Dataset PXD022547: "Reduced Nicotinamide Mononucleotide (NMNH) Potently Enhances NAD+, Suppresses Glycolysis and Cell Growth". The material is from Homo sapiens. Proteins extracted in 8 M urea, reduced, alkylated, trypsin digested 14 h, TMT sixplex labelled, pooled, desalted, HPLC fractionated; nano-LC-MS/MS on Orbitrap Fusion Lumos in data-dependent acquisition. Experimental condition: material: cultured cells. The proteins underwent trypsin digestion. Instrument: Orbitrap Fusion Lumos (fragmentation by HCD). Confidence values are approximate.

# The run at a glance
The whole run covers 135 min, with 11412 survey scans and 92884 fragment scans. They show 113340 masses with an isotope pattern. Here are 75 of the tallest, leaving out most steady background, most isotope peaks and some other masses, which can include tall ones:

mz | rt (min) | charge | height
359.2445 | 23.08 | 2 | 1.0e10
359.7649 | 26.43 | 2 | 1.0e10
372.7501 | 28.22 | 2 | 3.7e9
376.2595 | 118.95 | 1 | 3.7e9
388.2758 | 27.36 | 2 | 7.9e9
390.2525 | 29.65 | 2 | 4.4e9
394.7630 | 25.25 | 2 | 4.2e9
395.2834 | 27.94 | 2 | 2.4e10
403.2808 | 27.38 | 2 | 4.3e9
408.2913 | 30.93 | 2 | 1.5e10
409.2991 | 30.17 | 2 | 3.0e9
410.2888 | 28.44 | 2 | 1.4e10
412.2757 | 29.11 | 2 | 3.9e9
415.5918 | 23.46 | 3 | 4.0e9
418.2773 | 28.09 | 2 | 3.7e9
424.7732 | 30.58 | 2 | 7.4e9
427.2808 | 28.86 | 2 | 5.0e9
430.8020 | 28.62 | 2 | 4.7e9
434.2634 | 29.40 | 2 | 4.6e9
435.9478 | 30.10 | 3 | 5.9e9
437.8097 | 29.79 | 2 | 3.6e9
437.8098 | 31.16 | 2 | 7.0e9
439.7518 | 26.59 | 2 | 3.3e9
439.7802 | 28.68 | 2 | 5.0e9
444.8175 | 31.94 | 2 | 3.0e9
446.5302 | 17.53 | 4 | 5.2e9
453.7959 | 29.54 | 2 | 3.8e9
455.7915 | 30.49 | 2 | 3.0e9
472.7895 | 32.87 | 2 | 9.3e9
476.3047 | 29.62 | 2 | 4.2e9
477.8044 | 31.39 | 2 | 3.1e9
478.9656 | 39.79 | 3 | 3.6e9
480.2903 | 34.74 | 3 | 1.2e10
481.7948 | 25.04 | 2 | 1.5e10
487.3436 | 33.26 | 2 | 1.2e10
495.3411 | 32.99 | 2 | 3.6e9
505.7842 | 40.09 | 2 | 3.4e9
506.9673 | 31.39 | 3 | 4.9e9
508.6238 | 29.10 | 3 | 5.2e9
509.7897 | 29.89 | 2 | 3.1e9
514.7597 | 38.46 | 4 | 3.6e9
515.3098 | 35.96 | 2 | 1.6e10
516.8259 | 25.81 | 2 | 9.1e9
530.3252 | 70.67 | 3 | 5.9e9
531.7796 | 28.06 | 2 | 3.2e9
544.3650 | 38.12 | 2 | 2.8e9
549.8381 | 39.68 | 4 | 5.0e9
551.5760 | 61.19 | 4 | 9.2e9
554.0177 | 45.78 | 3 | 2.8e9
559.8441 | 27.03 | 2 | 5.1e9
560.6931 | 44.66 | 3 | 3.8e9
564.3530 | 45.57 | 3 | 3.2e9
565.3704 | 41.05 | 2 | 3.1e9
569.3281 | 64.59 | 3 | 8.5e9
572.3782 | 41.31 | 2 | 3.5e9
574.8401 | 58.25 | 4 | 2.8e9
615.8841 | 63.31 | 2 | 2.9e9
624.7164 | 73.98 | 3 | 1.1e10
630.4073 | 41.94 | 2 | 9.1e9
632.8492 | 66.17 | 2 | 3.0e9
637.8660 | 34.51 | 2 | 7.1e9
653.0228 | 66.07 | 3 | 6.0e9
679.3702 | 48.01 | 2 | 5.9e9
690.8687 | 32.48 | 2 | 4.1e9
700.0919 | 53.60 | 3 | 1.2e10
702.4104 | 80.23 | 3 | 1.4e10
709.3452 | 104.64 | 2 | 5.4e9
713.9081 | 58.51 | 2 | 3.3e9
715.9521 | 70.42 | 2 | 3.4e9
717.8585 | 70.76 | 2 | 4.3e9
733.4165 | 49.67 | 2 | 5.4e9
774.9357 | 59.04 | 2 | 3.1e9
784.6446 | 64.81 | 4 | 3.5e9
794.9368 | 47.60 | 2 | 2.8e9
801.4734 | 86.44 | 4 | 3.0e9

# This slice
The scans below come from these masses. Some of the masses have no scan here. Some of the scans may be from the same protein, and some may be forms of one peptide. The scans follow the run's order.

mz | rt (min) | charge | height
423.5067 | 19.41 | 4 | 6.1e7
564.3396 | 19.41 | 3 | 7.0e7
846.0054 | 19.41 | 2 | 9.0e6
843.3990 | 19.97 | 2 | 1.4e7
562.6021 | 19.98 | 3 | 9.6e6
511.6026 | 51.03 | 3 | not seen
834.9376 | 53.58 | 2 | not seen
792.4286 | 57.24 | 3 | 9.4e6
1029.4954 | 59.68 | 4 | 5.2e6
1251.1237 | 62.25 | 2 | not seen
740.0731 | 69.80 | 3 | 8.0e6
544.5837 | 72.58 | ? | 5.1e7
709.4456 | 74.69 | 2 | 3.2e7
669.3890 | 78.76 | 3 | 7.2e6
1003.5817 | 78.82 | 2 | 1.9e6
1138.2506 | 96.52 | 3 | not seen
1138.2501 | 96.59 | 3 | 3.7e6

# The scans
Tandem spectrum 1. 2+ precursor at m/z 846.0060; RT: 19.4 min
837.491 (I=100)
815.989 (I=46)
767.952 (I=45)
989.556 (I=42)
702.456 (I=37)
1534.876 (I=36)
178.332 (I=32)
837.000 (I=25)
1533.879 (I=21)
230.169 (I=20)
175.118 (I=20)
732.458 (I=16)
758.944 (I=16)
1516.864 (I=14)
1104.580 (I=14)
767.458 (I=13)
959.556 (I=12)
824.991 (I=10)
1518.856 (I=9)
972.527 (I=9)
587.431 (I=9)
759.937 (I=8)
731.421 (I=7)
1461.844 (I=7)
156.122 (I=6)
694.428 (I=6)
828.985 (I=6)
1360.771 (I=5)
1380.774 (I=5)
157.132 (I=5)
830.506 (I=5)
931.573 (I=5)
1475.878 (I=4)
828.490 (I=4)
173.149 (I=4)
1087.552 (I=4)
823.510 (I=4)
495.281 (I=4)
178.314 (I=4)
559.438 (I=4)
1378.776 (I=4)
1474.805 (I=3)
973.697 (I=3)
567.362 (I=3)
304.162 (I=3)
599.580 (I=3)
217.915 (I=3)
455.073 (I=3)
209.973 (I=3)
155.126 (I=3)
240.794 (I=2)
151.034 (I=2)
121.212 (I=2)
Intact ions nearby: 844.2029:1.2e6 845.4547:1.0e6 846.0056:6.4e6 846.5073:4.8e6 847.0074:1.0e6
Shortlist:
1. (tmt)-K(tmt)DQEAK(tmt)ER (confidence 0.99)
Source protein: Large ribosomal subunit protein mL40 (MRPL40, Q9NQ50)
Explained peaks: y1 = 175.118, cleaved tag = 230.169, y2 = 304.162, y6^2 = 495.281, a1 = 559.438, b1 = 587.431, b6^2 = 694.428, b2 = 702.456, y4 = 732.458, b7^2 = 758.944, b3 = 830.506, precursor-18^2 = 837.000, precursor-17^2 = 837.491, b4 = 959.556, y6-17 = 972.527, y6 = 989.556, y7-17 = 1087.552, y7 = 1104.580

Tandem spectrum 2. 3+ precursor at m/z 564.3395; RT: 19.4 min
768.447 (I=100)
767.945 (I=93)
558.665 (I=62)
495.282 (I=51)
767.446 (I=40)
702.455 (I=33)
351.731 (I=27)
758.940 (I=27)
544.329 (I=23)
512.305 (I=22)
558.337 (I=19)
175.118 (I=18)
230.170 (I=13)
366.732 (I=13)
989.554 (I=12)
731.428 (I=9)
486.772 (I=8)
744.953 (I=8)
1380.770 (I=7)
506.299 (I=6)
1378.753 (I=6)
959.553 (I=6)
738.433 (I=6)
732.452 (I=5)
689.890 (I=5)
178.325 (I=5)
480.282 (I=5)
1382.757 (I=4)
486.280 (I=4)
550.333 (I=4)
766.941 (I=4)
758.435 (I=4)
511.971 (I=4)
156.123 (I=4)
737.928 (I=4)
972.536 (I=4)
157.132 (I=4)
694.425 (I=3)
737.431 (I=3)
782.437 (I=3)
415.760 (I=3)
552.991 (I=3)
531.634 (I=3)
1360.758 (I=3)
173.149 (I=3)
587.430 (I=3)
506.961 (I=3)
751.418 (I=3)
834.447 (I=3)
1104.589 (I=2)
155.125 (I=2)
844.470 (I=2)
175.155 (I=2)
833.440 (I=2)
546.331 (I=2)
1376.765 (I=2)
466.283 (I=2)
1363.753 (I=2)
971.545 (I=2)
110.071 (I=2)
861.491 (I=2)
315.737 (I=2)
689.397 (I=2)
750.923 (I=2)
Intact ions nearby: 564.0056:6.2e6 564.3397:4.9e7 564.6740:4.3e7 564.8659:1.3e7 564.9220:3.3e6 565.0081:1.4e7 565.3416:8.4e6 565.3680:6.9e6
Same neutral mass as scan 1, at another charge and at about the same time. The peaks in common include scan 1's b4, b6^2, b7^2, y1, y4, y6, y6^2 and y7.
Shortlist:
1. (tmt)-K(tmt)DQEAK(tmt)ER (confidence 0.99)
Source protein: Large ribosomal subunit protein mL40 (MRPL40, Q9NQ50)
Explained peaks: y1 = 175.118, cleaved tag = 230.170, b2^2 = 351.731, y4^2 = 366.732, b3^2 = 415.760, b4^2 = 480.282, y6-18^2 = 486.280, y6-17^2 = 486.772, y6^2 = 495.282, precursor-18^3 = 558.337, precursor-17^3 = 558.665, b1 = 587.430, b6^2 = 694.425, b2 = 702.455, y4 = 732.452, b7^2 = 758.940, y5-17 = 844.470, y5 = 861.491, b4 = 959.553, y6-18 = 971.545, y6-17 = 972.536, y6 = 989.554, y7 = 1104.589

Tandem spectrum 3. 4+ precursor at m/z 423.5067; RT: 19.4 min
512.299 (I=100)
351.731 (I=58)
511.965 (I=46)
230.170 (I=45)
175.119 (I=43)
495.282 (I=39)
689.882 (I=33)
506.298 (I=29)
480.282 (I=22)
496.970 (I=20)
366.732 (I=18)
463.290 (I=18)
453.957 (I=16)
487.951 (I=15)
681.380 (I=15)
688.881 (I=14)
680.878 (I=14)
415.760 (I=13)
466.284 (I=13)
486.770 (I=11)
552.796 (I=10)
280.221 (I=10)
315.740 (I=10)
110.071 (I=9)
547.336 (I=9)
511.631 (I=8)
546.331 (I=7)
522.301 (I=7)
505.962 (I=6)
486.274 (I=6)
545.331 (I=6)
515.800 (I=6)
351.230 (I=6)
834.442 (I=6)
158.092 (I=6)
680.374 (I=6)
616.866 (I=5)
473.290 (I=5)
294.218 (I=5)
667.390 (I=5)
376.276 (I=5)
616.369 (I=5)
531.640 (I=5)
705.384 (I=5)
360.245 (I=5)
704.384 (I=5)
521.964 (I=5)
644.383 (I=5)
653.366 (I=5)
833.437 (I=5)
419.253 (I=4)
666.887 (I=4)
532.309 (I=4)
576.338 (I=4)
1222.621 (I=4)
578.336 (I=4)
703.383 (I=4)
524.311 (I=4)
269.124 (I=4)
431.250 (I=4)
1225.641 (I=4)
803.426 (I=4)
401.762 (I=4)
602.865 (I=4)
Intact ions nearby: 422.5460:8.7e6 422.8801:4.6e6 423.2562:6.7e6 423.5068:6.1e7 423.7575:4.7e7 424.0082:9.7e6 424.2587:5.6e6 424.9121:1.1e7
Same neutral mass as scan 2, at another charge and at about the same time. Recurring here: that scan's b2^2, b3^2, b4^2, y1, y4^2 and y6^2.
Shortlist:
1. (tmt)-K(tmt)DQEAK(tmt)ER (confidence 0.99)
Source protein: Large ribosomal subunit protein mL40 (MRPL40, Q9NQ50)
Explained peaks: y1-17 = 158.092, y1 = 175.119, cleaved tag = 230.170, b1^2 = 294.218, b2^2 = 351.731, y4^2 = 366.732, b3^2 = 415.760, precursor-17^4 = 419.253, y5^2 = 431.250, b6^3 = 463.290, b4^2 = 480.282, y6-18^2 = 486.274, y6-17^2 = 486.770, y6^2 = 495.282, b7^3 = 506.298, b5^2 = 515.800, y7^2 = 552.796

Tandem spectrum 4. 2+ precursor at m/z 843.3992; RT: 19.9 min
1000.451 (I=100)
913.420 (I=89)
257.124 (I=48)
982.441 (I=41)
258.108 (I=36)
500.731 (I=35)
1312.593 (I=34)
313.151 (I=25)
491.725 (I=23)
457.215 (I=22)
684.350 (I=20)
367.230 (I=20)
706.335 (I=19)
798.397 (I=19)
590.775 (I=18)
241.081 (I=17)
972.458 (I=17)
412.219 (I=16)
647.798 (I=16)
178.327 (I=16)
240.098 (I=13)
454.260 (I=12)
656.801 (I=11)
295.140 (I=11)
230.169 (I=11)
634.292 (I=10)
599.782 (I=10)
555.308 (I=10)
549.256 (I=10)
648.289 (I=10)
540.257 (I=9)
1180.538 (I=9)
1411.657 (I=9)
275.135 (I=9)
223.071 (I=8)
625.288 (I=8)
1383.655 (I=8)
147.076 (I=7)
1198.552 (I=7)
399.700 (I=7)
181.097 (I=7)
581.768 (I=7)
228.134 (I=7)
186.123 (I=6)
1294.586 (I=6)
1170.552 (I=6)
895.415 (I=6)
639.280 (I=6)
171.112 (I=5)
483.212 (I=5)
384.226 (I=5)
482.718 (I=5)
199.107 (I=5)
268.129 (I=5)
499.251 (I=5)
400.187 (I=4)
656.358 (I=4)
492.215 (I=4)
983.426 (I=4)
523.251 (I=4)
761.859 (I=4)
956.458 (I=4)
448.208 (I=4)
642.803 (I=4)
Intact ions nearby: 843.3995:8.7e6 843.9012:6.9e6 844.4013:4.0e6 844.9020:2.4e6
Shortlist:
1. (tmt)-HSTENDSPTNVQQ (confidence 0.99)
Source protein: Protein farnesyltransferase/geranylgeranyltransferase type-1 subunit alpha (FNTA, P49354)
Explained peaks: y1 = 147.076, PT-28 internal = 171.112, PT-18 internal = 181.097, PT internal = 199.107, VQ internal = 228.134, cleaved tag = 230.169, y2-18 = 257.124, y2-17 = 258.108, y2 = 275.135, PTN-18 internal = 295.140, PTN internal = 313.151, b1 = 367.230, PTNV internal = 412.219, b6-18^2 = 448.208, b2 = 454.260, b6^2 = 457.215, b7-18^2 = 491.725, b7-17^2 = 492.215, b7^2 = 500.731, b8^2 = 549.256, b3 = 555.308, b9-18^2 = 590.775, b9^2 = 599.782, b10-18^2 = 647.798, b10-17^2 = 648.289, a4 = 656.358, b10^2 = 656.801, b4 = 684.350, b11^2 = 706.335, b12-17^2 = 761.859, b5 = 798.397, b6-18 = 895.415, b6 = 913.420, a7 = 972.458, b7-18 = 982.441, b7-17 = 983.426, b7 = 1000.451, a9 = 1170.552, b9-18 = 1180.538, b9 = 1198.552, b10-18 = 1294.586, b10 = 1312.593, b11 = 1411.657

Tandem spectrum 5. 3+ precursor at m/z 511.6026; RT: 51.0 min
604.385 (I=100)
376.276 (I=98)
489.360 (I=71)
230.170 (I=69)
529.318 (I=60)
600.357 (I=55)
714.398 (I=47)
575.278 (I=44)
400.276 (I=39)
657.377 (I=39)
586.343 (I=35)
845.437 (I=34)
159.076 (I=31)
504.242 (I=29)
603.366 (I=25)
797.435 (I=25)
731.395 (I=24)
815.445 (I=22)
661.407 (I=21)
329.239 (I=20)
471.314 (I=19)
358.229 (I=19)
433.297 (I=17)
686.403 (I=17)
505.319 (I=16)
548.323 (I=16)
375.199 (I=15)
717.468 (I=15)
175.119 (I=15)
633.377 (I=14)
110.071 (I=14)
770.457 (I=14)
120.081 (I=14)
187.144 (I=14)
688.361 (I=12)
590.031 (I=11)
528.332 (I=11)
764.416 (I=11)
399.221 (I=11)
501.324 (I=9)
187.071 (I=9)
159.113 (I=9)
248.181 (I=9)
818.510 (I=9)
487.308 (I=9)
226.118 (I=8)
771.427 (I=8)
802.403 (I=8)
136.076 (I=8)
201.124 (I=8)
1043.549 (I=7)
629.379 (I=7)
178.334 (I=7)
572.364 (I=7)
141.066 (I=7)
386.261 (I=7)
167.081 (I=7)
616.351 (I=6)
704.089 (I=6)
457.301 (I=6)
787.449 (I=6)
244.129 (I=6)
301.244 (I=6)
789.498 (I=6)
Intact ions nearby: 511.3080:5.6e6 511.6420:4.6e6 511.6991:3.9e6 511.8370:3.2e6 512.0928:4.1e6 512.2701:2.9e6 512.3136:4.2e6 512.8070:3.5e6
Shortlist:
1. (tmt)-QLEMNLAEAER (confidence 0.99)
Source protein: Golgin subfamily B member 1 (GOLGB1, Q14789)
Explained peaks: y1 = 175.119, cleaved tag = 230.170, b1 = 358.229, y3 = 375.199, b2 = 471.314, y4 = 504.242, a3 = 572.364, y5 = 575.278, b3 = 600.357, y6 = 688.361, b4 = 731.395, y7 = 802.403, b5 = 845.437
Another precursor seems to contribute: (tmt)-VAEGQTLDLK(tmt) [z=3] - y1 = 376.276, b2 = 400.276, y2 = 489.360, b3 = 529.318, b4 = 586.343, y3 = 604.385, b5 = 714.398, y4 = 717.468, b6 = 815.445

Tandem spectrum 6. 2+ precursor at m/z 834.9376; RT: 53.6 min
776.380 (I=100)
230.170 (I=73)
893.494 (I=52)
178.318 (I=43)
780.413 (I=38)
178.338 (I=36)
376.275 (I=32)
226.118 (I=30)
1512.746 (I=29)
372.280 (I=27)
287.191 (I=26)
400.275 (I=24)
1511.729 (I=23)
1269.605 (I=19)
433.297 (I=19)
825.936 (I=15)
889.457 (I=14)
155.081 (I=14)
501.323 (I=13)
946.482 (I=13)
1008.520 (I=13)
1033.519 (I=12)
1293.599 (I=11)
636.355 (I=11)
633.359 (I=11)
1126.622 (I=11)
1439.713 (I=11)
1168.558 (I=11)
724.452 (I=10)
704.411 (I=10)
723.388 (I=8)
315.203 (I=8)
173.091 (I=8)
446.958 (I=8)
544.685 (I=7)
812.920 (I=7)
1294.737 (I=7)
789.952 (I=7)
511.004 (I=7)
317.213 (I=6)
Shortlist:
1. (tmt)-GITC(cam)DIGSMEK(tmt) (confidence 0.99)
Source protein: ATP-binding cassette sub-family C member 2 (ABCC2, Q92887)
Explained peaks: cleaved tag = 230.170, b1 = 287.191, a2 = 372.280, y1 = 376.275, b2 = 400.275, b3 = 501.323, y3 = 636.355, y4 = 723.388, b5 = 776.380, y5 = 780.413, precursor-18^2 = 825.936, b6 = 889.457, y6 = 893.494, b7 = 946.482, y7 = 1008.520, b8 = 1033.519, y8 = 1168.558, y9 = 1269.605, b10 = 1293.599

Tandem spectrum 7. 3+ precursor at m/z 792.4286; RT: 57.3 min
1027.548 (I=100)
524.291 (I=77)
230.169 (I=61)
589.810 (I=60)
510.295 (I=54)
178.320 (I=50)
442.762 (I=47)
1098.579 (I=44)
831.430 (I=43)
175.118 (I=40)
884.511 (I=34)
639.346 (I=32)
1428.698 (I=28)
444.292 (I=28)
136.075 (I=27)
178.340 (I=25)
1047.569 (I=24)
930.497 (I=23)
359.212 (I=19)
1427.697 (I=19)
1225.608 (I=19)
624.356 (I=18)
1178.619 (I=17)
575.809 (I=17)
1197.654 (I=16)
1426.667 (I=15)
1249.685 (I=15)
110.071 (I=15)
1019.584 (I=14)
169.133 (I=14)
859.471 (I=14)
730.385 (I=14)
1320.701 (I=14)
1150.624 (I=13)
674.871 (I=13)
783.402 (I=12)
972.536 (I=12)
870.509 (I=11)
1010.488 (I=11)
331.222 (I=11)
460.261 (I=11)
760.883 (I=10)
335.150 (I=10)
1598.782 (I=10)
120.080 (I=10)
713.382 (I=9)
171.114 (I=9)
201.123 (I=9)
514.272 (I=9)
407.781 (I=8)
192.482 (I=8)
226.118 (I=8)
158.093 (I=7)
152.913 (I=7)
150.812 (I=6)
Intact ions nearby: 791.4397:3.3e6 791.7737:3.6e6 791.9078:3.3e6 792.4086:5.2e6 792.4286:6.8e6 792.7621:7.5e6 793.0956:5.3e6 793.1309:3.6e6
Shortlist:
1. (tmt)-RPSSINYMVAPVTGNDVGIR (confidence 0.99)
Source protein: Syntenin-1 (SDCBP, O00560)
Explained peaks: Imm-Y = 136.075, y1-17 = 158.093, y1 = 175.118, SI internal = 201.123, cleaved tag = 230.169, b6^2 = 442.762, y4 = 444.292, y10^2 = 514.272, b7^2 = 524.291, b8^2 = 589.810, b9^2 = 639.346, b10^2 = 674.871, y7 = 730.385, y8 = 831.430, b6 = 884.511, y9 = 930.497, a7 = 1019.584, y10 = 1027.548, b7 = 1047.569, y11 = 1098.579, a8 = 1150.624, b8 = 1178.619, y12 = 1197.654

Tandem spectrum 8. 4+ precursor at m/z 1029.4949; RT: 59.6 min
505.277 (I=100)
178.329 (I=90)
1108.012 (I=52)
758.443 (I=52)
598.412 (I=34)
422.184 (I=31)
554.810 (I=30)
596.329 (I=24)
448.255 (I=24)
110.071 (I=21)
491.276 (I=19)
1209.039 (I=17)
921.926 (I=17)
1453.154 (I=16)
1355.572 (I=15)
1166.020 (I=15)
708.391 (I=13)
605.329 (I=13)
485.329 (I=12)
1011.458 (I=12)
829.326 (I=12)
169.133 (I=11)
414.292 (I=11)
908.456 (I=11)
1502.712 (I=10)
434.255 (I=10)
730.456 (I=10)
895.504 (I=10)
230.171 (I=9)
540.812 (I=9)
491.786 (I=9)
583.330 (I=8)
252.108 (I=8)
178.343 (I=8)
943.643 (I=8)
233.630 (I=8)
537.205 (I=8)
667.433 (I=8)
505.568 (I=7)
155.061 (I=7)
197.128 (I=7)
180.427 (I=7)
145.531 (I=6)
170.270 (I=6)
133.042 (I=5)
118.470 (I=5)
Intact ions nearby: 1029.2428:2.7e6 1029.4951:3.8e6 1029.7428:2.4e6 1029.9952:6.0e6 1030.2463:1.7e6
Shortlist:
1. (tmt)-AIALC(cam)HNVTPVYESN(deam)GVTDQAEAEK(tmt)QYEDSC(cam)R at M+1 (confidence 0.90)
Source protein: Probable phospholipid-transporting ATPase IIA (ATP9A, O75110)
Explained peaks: Imm-H = 110.071, Imm-C(cam) = 133.042, PV-28 internal = 169.133, PV internal = 197.128, cleaved tag = 230.171, HN internal = 252.108, b2 = 414.292, y3 = 422.184, b6^2 = 448.255, b3 = 485.329, b7^2 = 505.277, y4 = 537.205, b8^2 = 554.810, b9-18^2 = 596.329, b4 = 598.412, b9^2 = 605.329, b5 = 758.443, b6 = 895.504, y13^2 = 921.926, y17^2 = 1108.012, y19^2 = 1209.039, y23^2 = 1453.154

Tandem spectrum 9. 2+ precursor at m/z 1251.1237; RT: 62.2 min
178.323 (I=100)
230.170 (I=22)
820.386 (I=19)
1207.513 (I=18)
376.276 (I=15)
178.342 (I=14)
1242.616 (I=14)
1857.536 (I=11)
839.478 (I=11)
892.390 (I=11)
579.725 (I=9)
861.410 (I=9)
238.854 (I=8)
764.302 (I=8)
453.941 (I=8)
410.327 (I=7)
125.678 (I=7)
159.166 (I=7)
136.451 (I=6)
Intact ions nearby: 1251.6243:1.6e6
Shortlist:
1. (tmt)-SSSAEESGQDVLENTFSQK(tmt) (confidence 0.60)
Source protein: Golgin subfamily B member 1 (GOLGB1, Q14789), if the peptide is right
Explained peaks: cleaved tag = 230.170, y1 = 376.276, b6 = 820.386, y5 = 839.478, b10 = 1207.513, precursor-17^2 = 1242.616

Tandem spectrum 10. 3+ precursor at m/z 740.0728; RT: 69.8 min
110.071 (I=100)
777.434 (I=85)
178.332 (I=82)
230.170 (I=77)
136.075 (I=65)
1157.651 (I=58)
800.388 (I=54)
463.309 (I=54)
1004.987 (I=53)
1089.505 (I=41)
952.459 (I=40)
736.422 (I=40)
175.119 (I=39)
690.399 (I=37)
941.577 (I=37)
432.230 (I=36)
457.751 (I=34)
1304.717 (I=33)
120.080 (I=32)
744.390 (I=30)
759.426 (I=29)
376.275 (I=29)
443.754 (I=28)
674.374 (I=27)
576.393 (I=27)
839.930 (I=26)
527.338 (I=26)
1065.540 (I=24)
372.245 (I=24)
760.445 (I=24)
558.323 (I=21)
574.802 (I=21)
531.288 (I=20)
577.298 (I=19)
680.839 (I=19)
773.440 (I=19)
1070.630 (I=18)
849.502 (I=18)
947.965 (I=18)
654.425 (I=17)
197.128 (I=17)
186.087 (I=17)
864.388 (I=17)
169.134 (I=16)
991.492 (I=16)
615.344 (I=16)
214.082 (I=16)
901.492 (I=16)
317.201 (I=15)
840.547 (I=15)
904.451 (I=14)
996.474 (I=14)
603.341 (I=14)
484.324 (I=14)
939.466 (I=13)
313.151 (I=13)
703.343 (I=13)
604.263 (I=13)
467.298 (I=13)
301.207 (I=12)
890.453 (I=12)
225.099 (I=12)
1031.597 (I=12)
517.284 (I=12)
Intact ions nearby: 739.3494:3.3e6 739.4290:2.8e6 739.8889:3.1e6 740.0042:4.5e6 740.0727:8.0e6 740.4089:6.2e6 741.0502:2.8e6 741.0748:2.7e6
Shortlist:
1. (tmt)-SPIYSHFSETVSGLPVIR (confidence 0.99)
Source protein: ATP-binding cassette sub-family C member 2 (ABCC2, Q92887)
Explained peaks: Imm-H = 110.071, Imm-F = 120.080, Imm-Y = 136.075, y1 = 175.119, cleaved tag = 230.170, b1 = 317.201, b6^2 = 457.751, y4-17 = 467.298, y4 = 484.324, b3 = 527.338, b7^2 = 531.288, b8^2 = 574.802, y6 = 654.425, b10-18^2 = 680.839, b4 = 690.399, b5-18 = 759.426, b5 = 777.434, y9 = 941.577, y10 = 1070.630, y11 = 1157.651, y12 = 1304.717

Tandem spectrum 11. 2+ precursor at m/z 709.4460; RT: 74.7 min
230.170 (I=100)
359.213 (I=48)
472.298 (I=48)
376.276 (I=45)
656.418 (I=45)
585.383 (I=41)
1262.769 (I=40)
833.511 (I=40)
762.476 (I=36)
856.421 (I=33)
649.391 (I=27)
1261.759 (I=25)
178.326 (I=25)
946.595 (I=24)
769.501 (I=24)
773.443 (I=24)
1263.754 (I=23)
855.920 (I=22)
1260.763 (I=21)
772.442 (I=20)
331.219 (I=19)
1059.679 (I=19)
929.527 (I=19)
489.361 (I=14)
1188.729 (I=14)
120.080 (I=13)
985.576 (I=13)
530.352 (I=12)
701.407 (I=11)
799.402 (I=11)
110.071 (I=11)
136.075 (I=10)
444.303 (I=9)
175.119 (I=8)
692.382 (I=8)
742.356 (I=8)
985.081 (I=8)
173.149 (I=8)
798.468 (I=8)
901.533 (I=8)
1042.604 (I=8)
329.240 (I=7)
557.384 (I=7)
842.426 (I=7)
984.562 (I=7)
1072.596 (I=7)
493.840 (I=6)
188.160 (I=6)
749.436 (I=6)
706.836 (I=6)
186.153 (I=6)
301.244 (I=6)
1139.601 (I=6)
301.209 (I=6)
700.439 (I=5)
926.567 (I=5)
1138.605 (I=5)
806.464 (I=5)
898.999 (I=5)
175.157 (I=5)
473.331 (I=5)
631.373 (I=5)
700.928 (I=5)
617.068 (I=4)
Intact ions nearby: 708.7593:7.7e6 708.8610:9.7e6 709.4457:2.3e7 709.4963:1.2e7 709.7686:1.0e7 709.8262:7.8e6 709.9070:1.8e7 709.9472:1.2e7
Shortlist:
1. (tmt)-ELLALC(cam)LK(tmt) (confidence 0.99)
Source protein: 60S ribosomal export protein NMD3 (NMD3, Q96D46)
Explained peaks: cleaved tag = 230.170, a1 = 331.219, b1 = 359.213, y1 = 376.276, a2 = 444.303, b2 = 472.298, y2 = 489.361, a3 = 557.384, b3 = 585.383, y3 = 649.391, b4 = 656.418, precursor-18^2 = 700.439, precursor-17^2 = 700.928, y4 = 762.476, b5 = 769.501, y5 = 833.511, a6 = 901.533, b6 = 929.527, y6 = 946.595, y7 = 1059.679

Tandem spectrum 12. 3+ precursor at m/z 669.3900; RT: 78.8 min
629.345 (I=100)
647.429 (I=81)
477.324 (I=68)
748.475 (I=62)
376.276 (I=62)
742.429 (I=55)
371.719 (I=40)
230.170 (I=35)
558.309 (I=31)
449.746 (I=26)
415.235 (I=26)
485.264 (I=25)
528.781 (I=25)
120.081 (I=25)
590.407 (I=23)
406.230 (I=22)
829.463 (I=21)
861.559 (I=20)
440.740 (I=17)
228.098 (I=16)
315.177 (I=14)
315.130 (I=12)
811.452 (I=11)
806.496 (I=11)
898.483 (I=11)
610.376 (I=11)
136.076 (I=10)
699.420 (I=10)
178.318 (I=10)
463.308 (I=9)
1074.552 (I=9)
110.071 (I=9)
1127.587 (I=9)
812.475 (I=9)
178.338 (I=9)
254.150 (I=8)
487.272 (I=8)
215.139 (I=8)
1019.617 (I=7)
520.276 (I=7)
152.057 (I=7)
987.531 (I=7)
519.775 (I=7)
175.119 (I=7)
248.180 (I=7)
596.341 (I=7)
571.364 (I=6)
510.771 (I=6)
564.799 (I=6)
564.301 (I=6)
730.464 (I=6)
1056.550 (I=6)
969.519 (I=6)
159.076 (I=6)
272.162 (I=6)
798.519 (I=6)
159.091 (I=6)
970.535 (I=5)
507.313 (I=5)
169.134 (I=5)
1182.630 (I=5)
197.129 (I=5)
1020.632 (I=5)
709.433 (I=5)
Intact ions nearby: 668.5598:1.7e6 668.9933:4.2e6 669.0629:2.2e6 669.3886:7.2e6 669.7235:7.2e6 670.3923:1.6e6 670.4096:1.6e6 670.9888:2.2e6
Shortlist:
1. (tmt)-DAAAALSSASALTGLTK(tmt) (confidence 0.99)
Source protein: Integrator complex subunit 1 (INTS1, Q8N201)
Explained peaks: SA internal = 159.076, LT-18 internal = 197.129, LT internal = 215.139, cleaved tag = 230.170, ALS-18 internal = 254.150, ALS internal = 272.162, y1 = 376.276, y2 = 477.324, b3 = 487.272, b4 = 558.309, y3 = 590.407, b5 = 629.345, y4 = 647.429, y5-18 = 730.464, b6 = 742.429, y5 = 748.475, b7-18 = 811.452, b7 = 829.463, y6 = 861.559, b8-18 = 898.483, b9-18 = 969.519, b9 = 987.531, b10-18 = 1056.550, b10 = 1074.552, b11-18 = 1127.587
Another precursor seems to contribute: (tmt)-VLEQLTGQTPVFSK(tmt) [z=3] - y2 = 463.308, b3 = 571.364, y3 = 610.376, b4 = 699.420, y5 = 806.496

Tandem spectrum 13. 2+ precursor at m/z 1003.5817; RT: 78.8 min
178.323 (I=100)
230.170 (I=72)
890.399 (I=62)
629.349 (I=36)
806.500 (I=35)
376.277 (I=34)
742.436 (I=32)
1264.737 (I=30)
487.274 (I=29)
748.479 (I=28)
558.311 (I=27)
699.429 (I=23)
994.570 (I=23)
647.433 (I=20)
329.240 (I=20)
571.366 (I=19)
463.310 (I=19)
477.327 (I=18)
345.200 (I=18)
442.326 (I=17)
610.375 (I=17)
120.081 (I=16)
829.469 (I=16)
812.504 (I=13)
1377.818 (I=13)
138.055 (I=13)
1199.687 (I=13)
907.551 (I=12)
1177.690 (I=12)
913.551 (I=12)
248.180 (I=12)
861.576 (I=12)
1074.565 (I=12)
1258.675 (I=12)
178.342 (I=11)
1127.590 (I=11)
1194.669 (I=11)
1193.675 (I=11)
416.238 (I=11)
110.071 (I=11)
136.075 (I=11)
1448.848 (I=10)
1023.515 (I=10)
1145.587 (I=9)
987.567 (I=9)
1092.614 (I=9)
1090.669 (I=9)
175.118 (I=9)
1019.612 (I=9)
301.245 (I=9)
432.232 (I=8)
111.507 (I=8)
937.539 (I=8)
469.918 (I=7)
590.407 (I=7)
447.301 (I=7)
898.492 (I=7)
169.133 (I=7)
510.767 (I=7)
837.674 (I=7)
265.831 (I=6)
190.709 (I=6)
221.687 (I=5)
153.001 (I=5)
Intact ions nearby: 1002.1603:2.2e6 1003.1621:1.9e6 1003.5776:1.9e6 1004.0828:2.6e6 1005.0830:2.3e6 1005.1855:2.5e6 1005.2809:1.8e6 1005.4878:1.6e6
The same neutral mass as scan 12, at another charge and at about the same time. The peaks in common include scan 12's b7, b10, y1, y2, y3, y4, y5 and y6.
Shortlist:
1. (tmt)-DAAAALSSASALTGLTK(tmt) (confidence 0.99)
Source protein: Integrator complex subunit 1 (INTS1, Q8N201)
Explained peaks: cleaved tag = 230.170, b1 = 345.200, y1 = 376.277, b2 = 416.238, y2 = 477.327, b3 = 487.274, b4 = 558.311, y3 = 590.407, b5 = 629.349, y4 = 647.433, b6 = 742.436, y5 = 748.479, b7 = 829.469, y6 = 861.576, b8-18 = 898.492, precursor-18^2 = 994.570, y8 = 1019.612, b10 = 1074.565, y9 = 1090.669, b11-18 = 1127.590, b11 = 1145.587, y10 = 1177.690, b12 = 1258.675, y11 = 1264.737, y12 = 1377.818, y13 = 1448.848
Another precursor seems to contribute: (tmt)-VLEQLTGQTPVFSK(tmt) [z=2] - b2 = 442.326, y2 = 463.310, b3 = 571.366, y3 = 610.375, b4 = 699.429, y5 = 806.500, y6 = 907.551, y9 = 1193.675, b9 = 1199.687

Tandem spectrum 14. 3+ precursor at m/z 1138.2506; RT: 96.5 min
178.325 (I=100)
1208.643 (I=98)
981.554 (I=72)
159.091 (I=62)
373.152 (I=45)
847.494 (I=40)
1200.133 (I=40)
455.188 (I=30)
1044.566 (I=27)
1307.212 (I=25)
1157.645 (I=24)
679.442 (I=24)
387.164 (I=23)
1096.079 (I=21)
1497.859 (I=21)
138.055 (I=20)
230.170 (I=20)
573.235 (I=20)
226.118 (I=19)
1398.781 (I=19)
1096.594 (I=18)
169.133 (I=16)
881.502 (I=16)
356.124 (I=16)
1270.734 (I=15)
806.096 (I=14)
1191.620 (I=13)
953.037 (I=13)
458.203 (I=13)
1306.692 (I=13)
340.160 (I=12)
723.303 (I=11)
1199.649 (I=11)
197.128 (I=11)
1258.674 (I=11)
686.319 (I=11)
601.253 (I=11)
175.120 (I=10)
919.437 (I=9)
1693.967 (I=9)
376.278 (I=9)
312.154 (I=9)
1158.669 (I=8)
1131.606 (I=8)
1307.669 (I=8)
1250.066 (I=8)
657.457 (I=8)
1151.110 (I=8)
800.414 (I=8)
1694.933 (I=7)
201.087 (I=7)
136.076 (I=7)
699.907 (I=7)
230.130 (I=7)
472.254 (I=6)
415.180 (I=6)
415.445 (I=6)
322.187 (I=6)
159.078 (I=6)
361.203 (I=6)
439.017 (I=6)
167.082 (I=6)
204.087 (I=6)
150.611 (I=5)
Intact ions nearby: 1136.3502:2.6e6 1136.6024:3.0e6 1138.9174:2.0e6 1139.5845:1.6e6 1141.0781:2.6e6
Shortlist:
1. AEWADIDPVPQNDGPNPVVQIIYSDK(tmt)FR (confidence 0.99)
Source protein: Protein farnesyltransferase/geranylgeranyltransferase type-1 subunit alpha (FNTA, P49354)
Explained peaks: Imm-Y = 136.076, Imm-W = 159.091, PV-28 internal = 169.133, y1 = 175.120, PV internal = 197.128, b2 = 201.087, PQ internal = 226.118, cleaved tag = 230.170, DPV internal = 312.154, y2 = 322.187, PQN internal = 340.160, WAD internal = 373.152, b3 = 387.164, ADID internal = 415.180, PQND internal = 455.188, b4 = 458.203, b5 = 573.235, y3 = 679.442, b6 = 686.319, y9^2 = 699.907, y12^2 = 847.494, y5 = 881.502, y14^2 = 953.037, y15^2 = 981.554, y6 = 1044.566, y17^2 = 1096.079, y18-18^2 = 1151.110, y7 = 1157.645, y19-18^2 = 1199.649, y19-17^2 = 1200.133, y19^2 = 1208.643, y8 = 1270.734, y21^2 = 1306.692, y9 = 1398.781, y10 = 1497.859, y12 = 1693.967

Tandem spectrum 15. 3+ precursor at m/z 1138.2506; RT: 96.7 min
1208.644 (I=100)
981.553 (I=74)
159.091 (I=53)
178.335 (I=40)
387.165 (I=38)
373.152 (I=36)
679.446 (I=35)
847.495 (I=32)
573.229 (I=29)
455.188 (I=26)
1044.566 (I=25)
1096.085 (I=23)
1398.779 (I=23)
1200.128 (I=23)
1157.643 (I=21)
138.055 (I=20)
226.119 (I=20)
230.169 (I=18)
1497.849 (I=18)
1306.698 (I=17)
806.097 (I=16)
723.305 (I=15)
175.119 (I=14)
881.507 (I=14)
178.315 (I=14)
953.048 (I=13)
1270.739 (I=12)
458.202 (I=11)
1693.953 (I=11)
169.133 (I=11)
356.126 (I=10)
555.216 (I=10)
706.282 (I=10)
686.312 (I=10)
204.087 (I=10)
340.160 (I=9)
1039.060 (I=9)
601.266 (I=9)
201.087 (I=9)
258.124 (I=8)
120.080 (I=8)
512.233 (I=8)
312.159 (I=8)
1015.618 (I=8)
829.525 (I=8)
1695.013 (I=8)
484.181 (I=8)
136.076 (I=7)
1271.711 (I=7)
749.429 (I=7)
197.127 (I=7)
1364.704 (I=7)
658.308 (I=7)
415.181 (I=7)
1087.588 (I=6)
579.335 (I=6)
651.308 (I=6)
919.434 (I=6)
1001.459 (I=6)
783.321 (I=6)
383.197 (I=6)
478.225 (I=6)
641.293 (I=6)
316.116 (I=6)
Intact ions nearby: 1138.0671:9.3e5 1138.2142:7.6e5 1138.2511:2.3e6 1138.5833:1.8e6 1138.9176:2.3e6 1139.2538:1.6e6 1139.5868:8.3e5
The same precursor as scan 14 and at about the same time. Recurring here: scan 14's y10, y12, y12^2, y14^2, y15^2, y17^2, y19^2 and y21^2.
Shortlist:
1. AEWADIDPVPQNDGPNPVVQIIYSDK(tmt)FR (confidence 0.99)
Source protein: Protein farnesyltransferase/geranylgeranyltransferase type-1 subunit alpha (FNTA, P49354)
Explained peaks: Imm-F = 120.080, Imm-Y = 136.076, Imm-W = 159.091, PV-28 internal = 169.133, y1 = 175.119, PV internal = 197.127, b2 = 201.087, PQ internal = 226.119, cleaved tag = 230.169, WA internal = 258.124, PQN internal = 340.160, WAD internal = 373.152, b3 = 387.165, ADID internal = 415.181, PQND internal = 455.188, b4 = 458.202, b5-18 = 555.216, b5 = 573.229, y7^2 = 579.335, PVPQND internal = 651.308, y3 = 679.446, b6 = 686.312, y10^2 = 749.429, b7-18 = 783.321, y12^2 = 847.495, y5 = 881.507, y14^2 = 953.048, y15^2 = 981.553, y16^2 = 1039.060, y6 = 1044.566, y17-17^2 = 1087.588, y17^2 = 1096.085, y7 = 1157.643, y19-17^2 = 1200.128, y19^2 = 1208.644, y8 = 1270.739, y21^2 = 1306.698, y9 = 1398.779, y10 = 1497.849, y12 = 1693.953

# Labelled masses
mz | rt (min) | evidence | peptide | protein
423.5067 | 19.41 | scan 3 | (tmt)-K(tmt)DQEAK(tmt)ER | MRPL40
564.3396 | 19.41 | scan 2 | (tmt)-K(tmt)DQEAK(tmt)ER | MRPL40
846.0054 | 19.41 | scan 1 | (tmt)-K(tmt)DQEAK(tmt)ER | MRPL40
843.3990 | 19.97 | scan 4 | (tmt)-HSTENDSPTNVQQ | FNTA
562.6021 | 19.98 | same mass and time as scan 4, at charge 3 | (tmt)-HSTENDSPTNVQQ | FNTA
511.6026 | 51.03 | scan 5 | (tmt)-QLEMNLAEAER | GOLGB1
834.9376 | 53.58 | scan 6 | (tmt)-GITC(cam)DIGSMEK(tmt) | ABCC2
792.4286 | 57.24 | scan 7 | (tmt)-RPSSINYMVAPVTGNDVGIR | SDCBP
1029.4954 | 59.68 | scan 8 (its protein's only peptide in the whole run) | (tmt)-AIALC(cam)HNVTPVYESN(deam)GVTDQAEAEK(tmt)QYEDSC(cam)R at M+1 | ATP9A (rests on one peptide)
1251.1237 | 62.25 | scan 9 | (tmt)-SSSAEESGQDVLENTFSQK(tmt) (uncertain) | GOLGB1, if the peptide is right
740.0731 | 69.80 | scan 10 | (tmt)-SPIYSHFSETVSGLPVIR | ABCC2
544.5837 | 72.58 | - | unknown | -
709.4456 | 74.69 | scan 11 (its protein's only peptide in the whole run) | (tmt)-ELLALC(cam)LK(tmt) | NMD3 (rests on one peptide)
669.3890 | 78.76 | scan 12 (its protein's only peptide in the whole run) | (tmt)-DAAAALSSASALTGLTK(tmt) | INTS1 (rests on one peptide)
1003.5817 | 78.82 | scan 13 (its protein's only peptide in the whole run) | (tmt)-DAAAALSSASALTGLTK(tmt) | INTS1 (rests on one peptide)
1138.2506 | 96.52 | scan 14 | AEWADIDPVPQNDGPNPVVQIIYSDK(tmt)FR | FNTA
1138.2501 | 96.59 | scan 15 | AEWADIDPVPQNDGPNPVVQIIYSDK(tmt)FR | FNTA

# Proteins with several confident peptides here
- Scans 4, 14 and 15: 2 peptides of Protein farnesyltransferase/geranylgeranyltransferase type-1 subunit alpha (FNTA, P49354). These scans cover residues 70-97 and 367-379 of its 379 residues.
- Scans 6 and 10: 2 peptides of ATP-binding cassette sub-family C member 2 (ABCC2, Q92887). These scans cover residues 1157-1174 and 1319-1329 of its 1545 residues.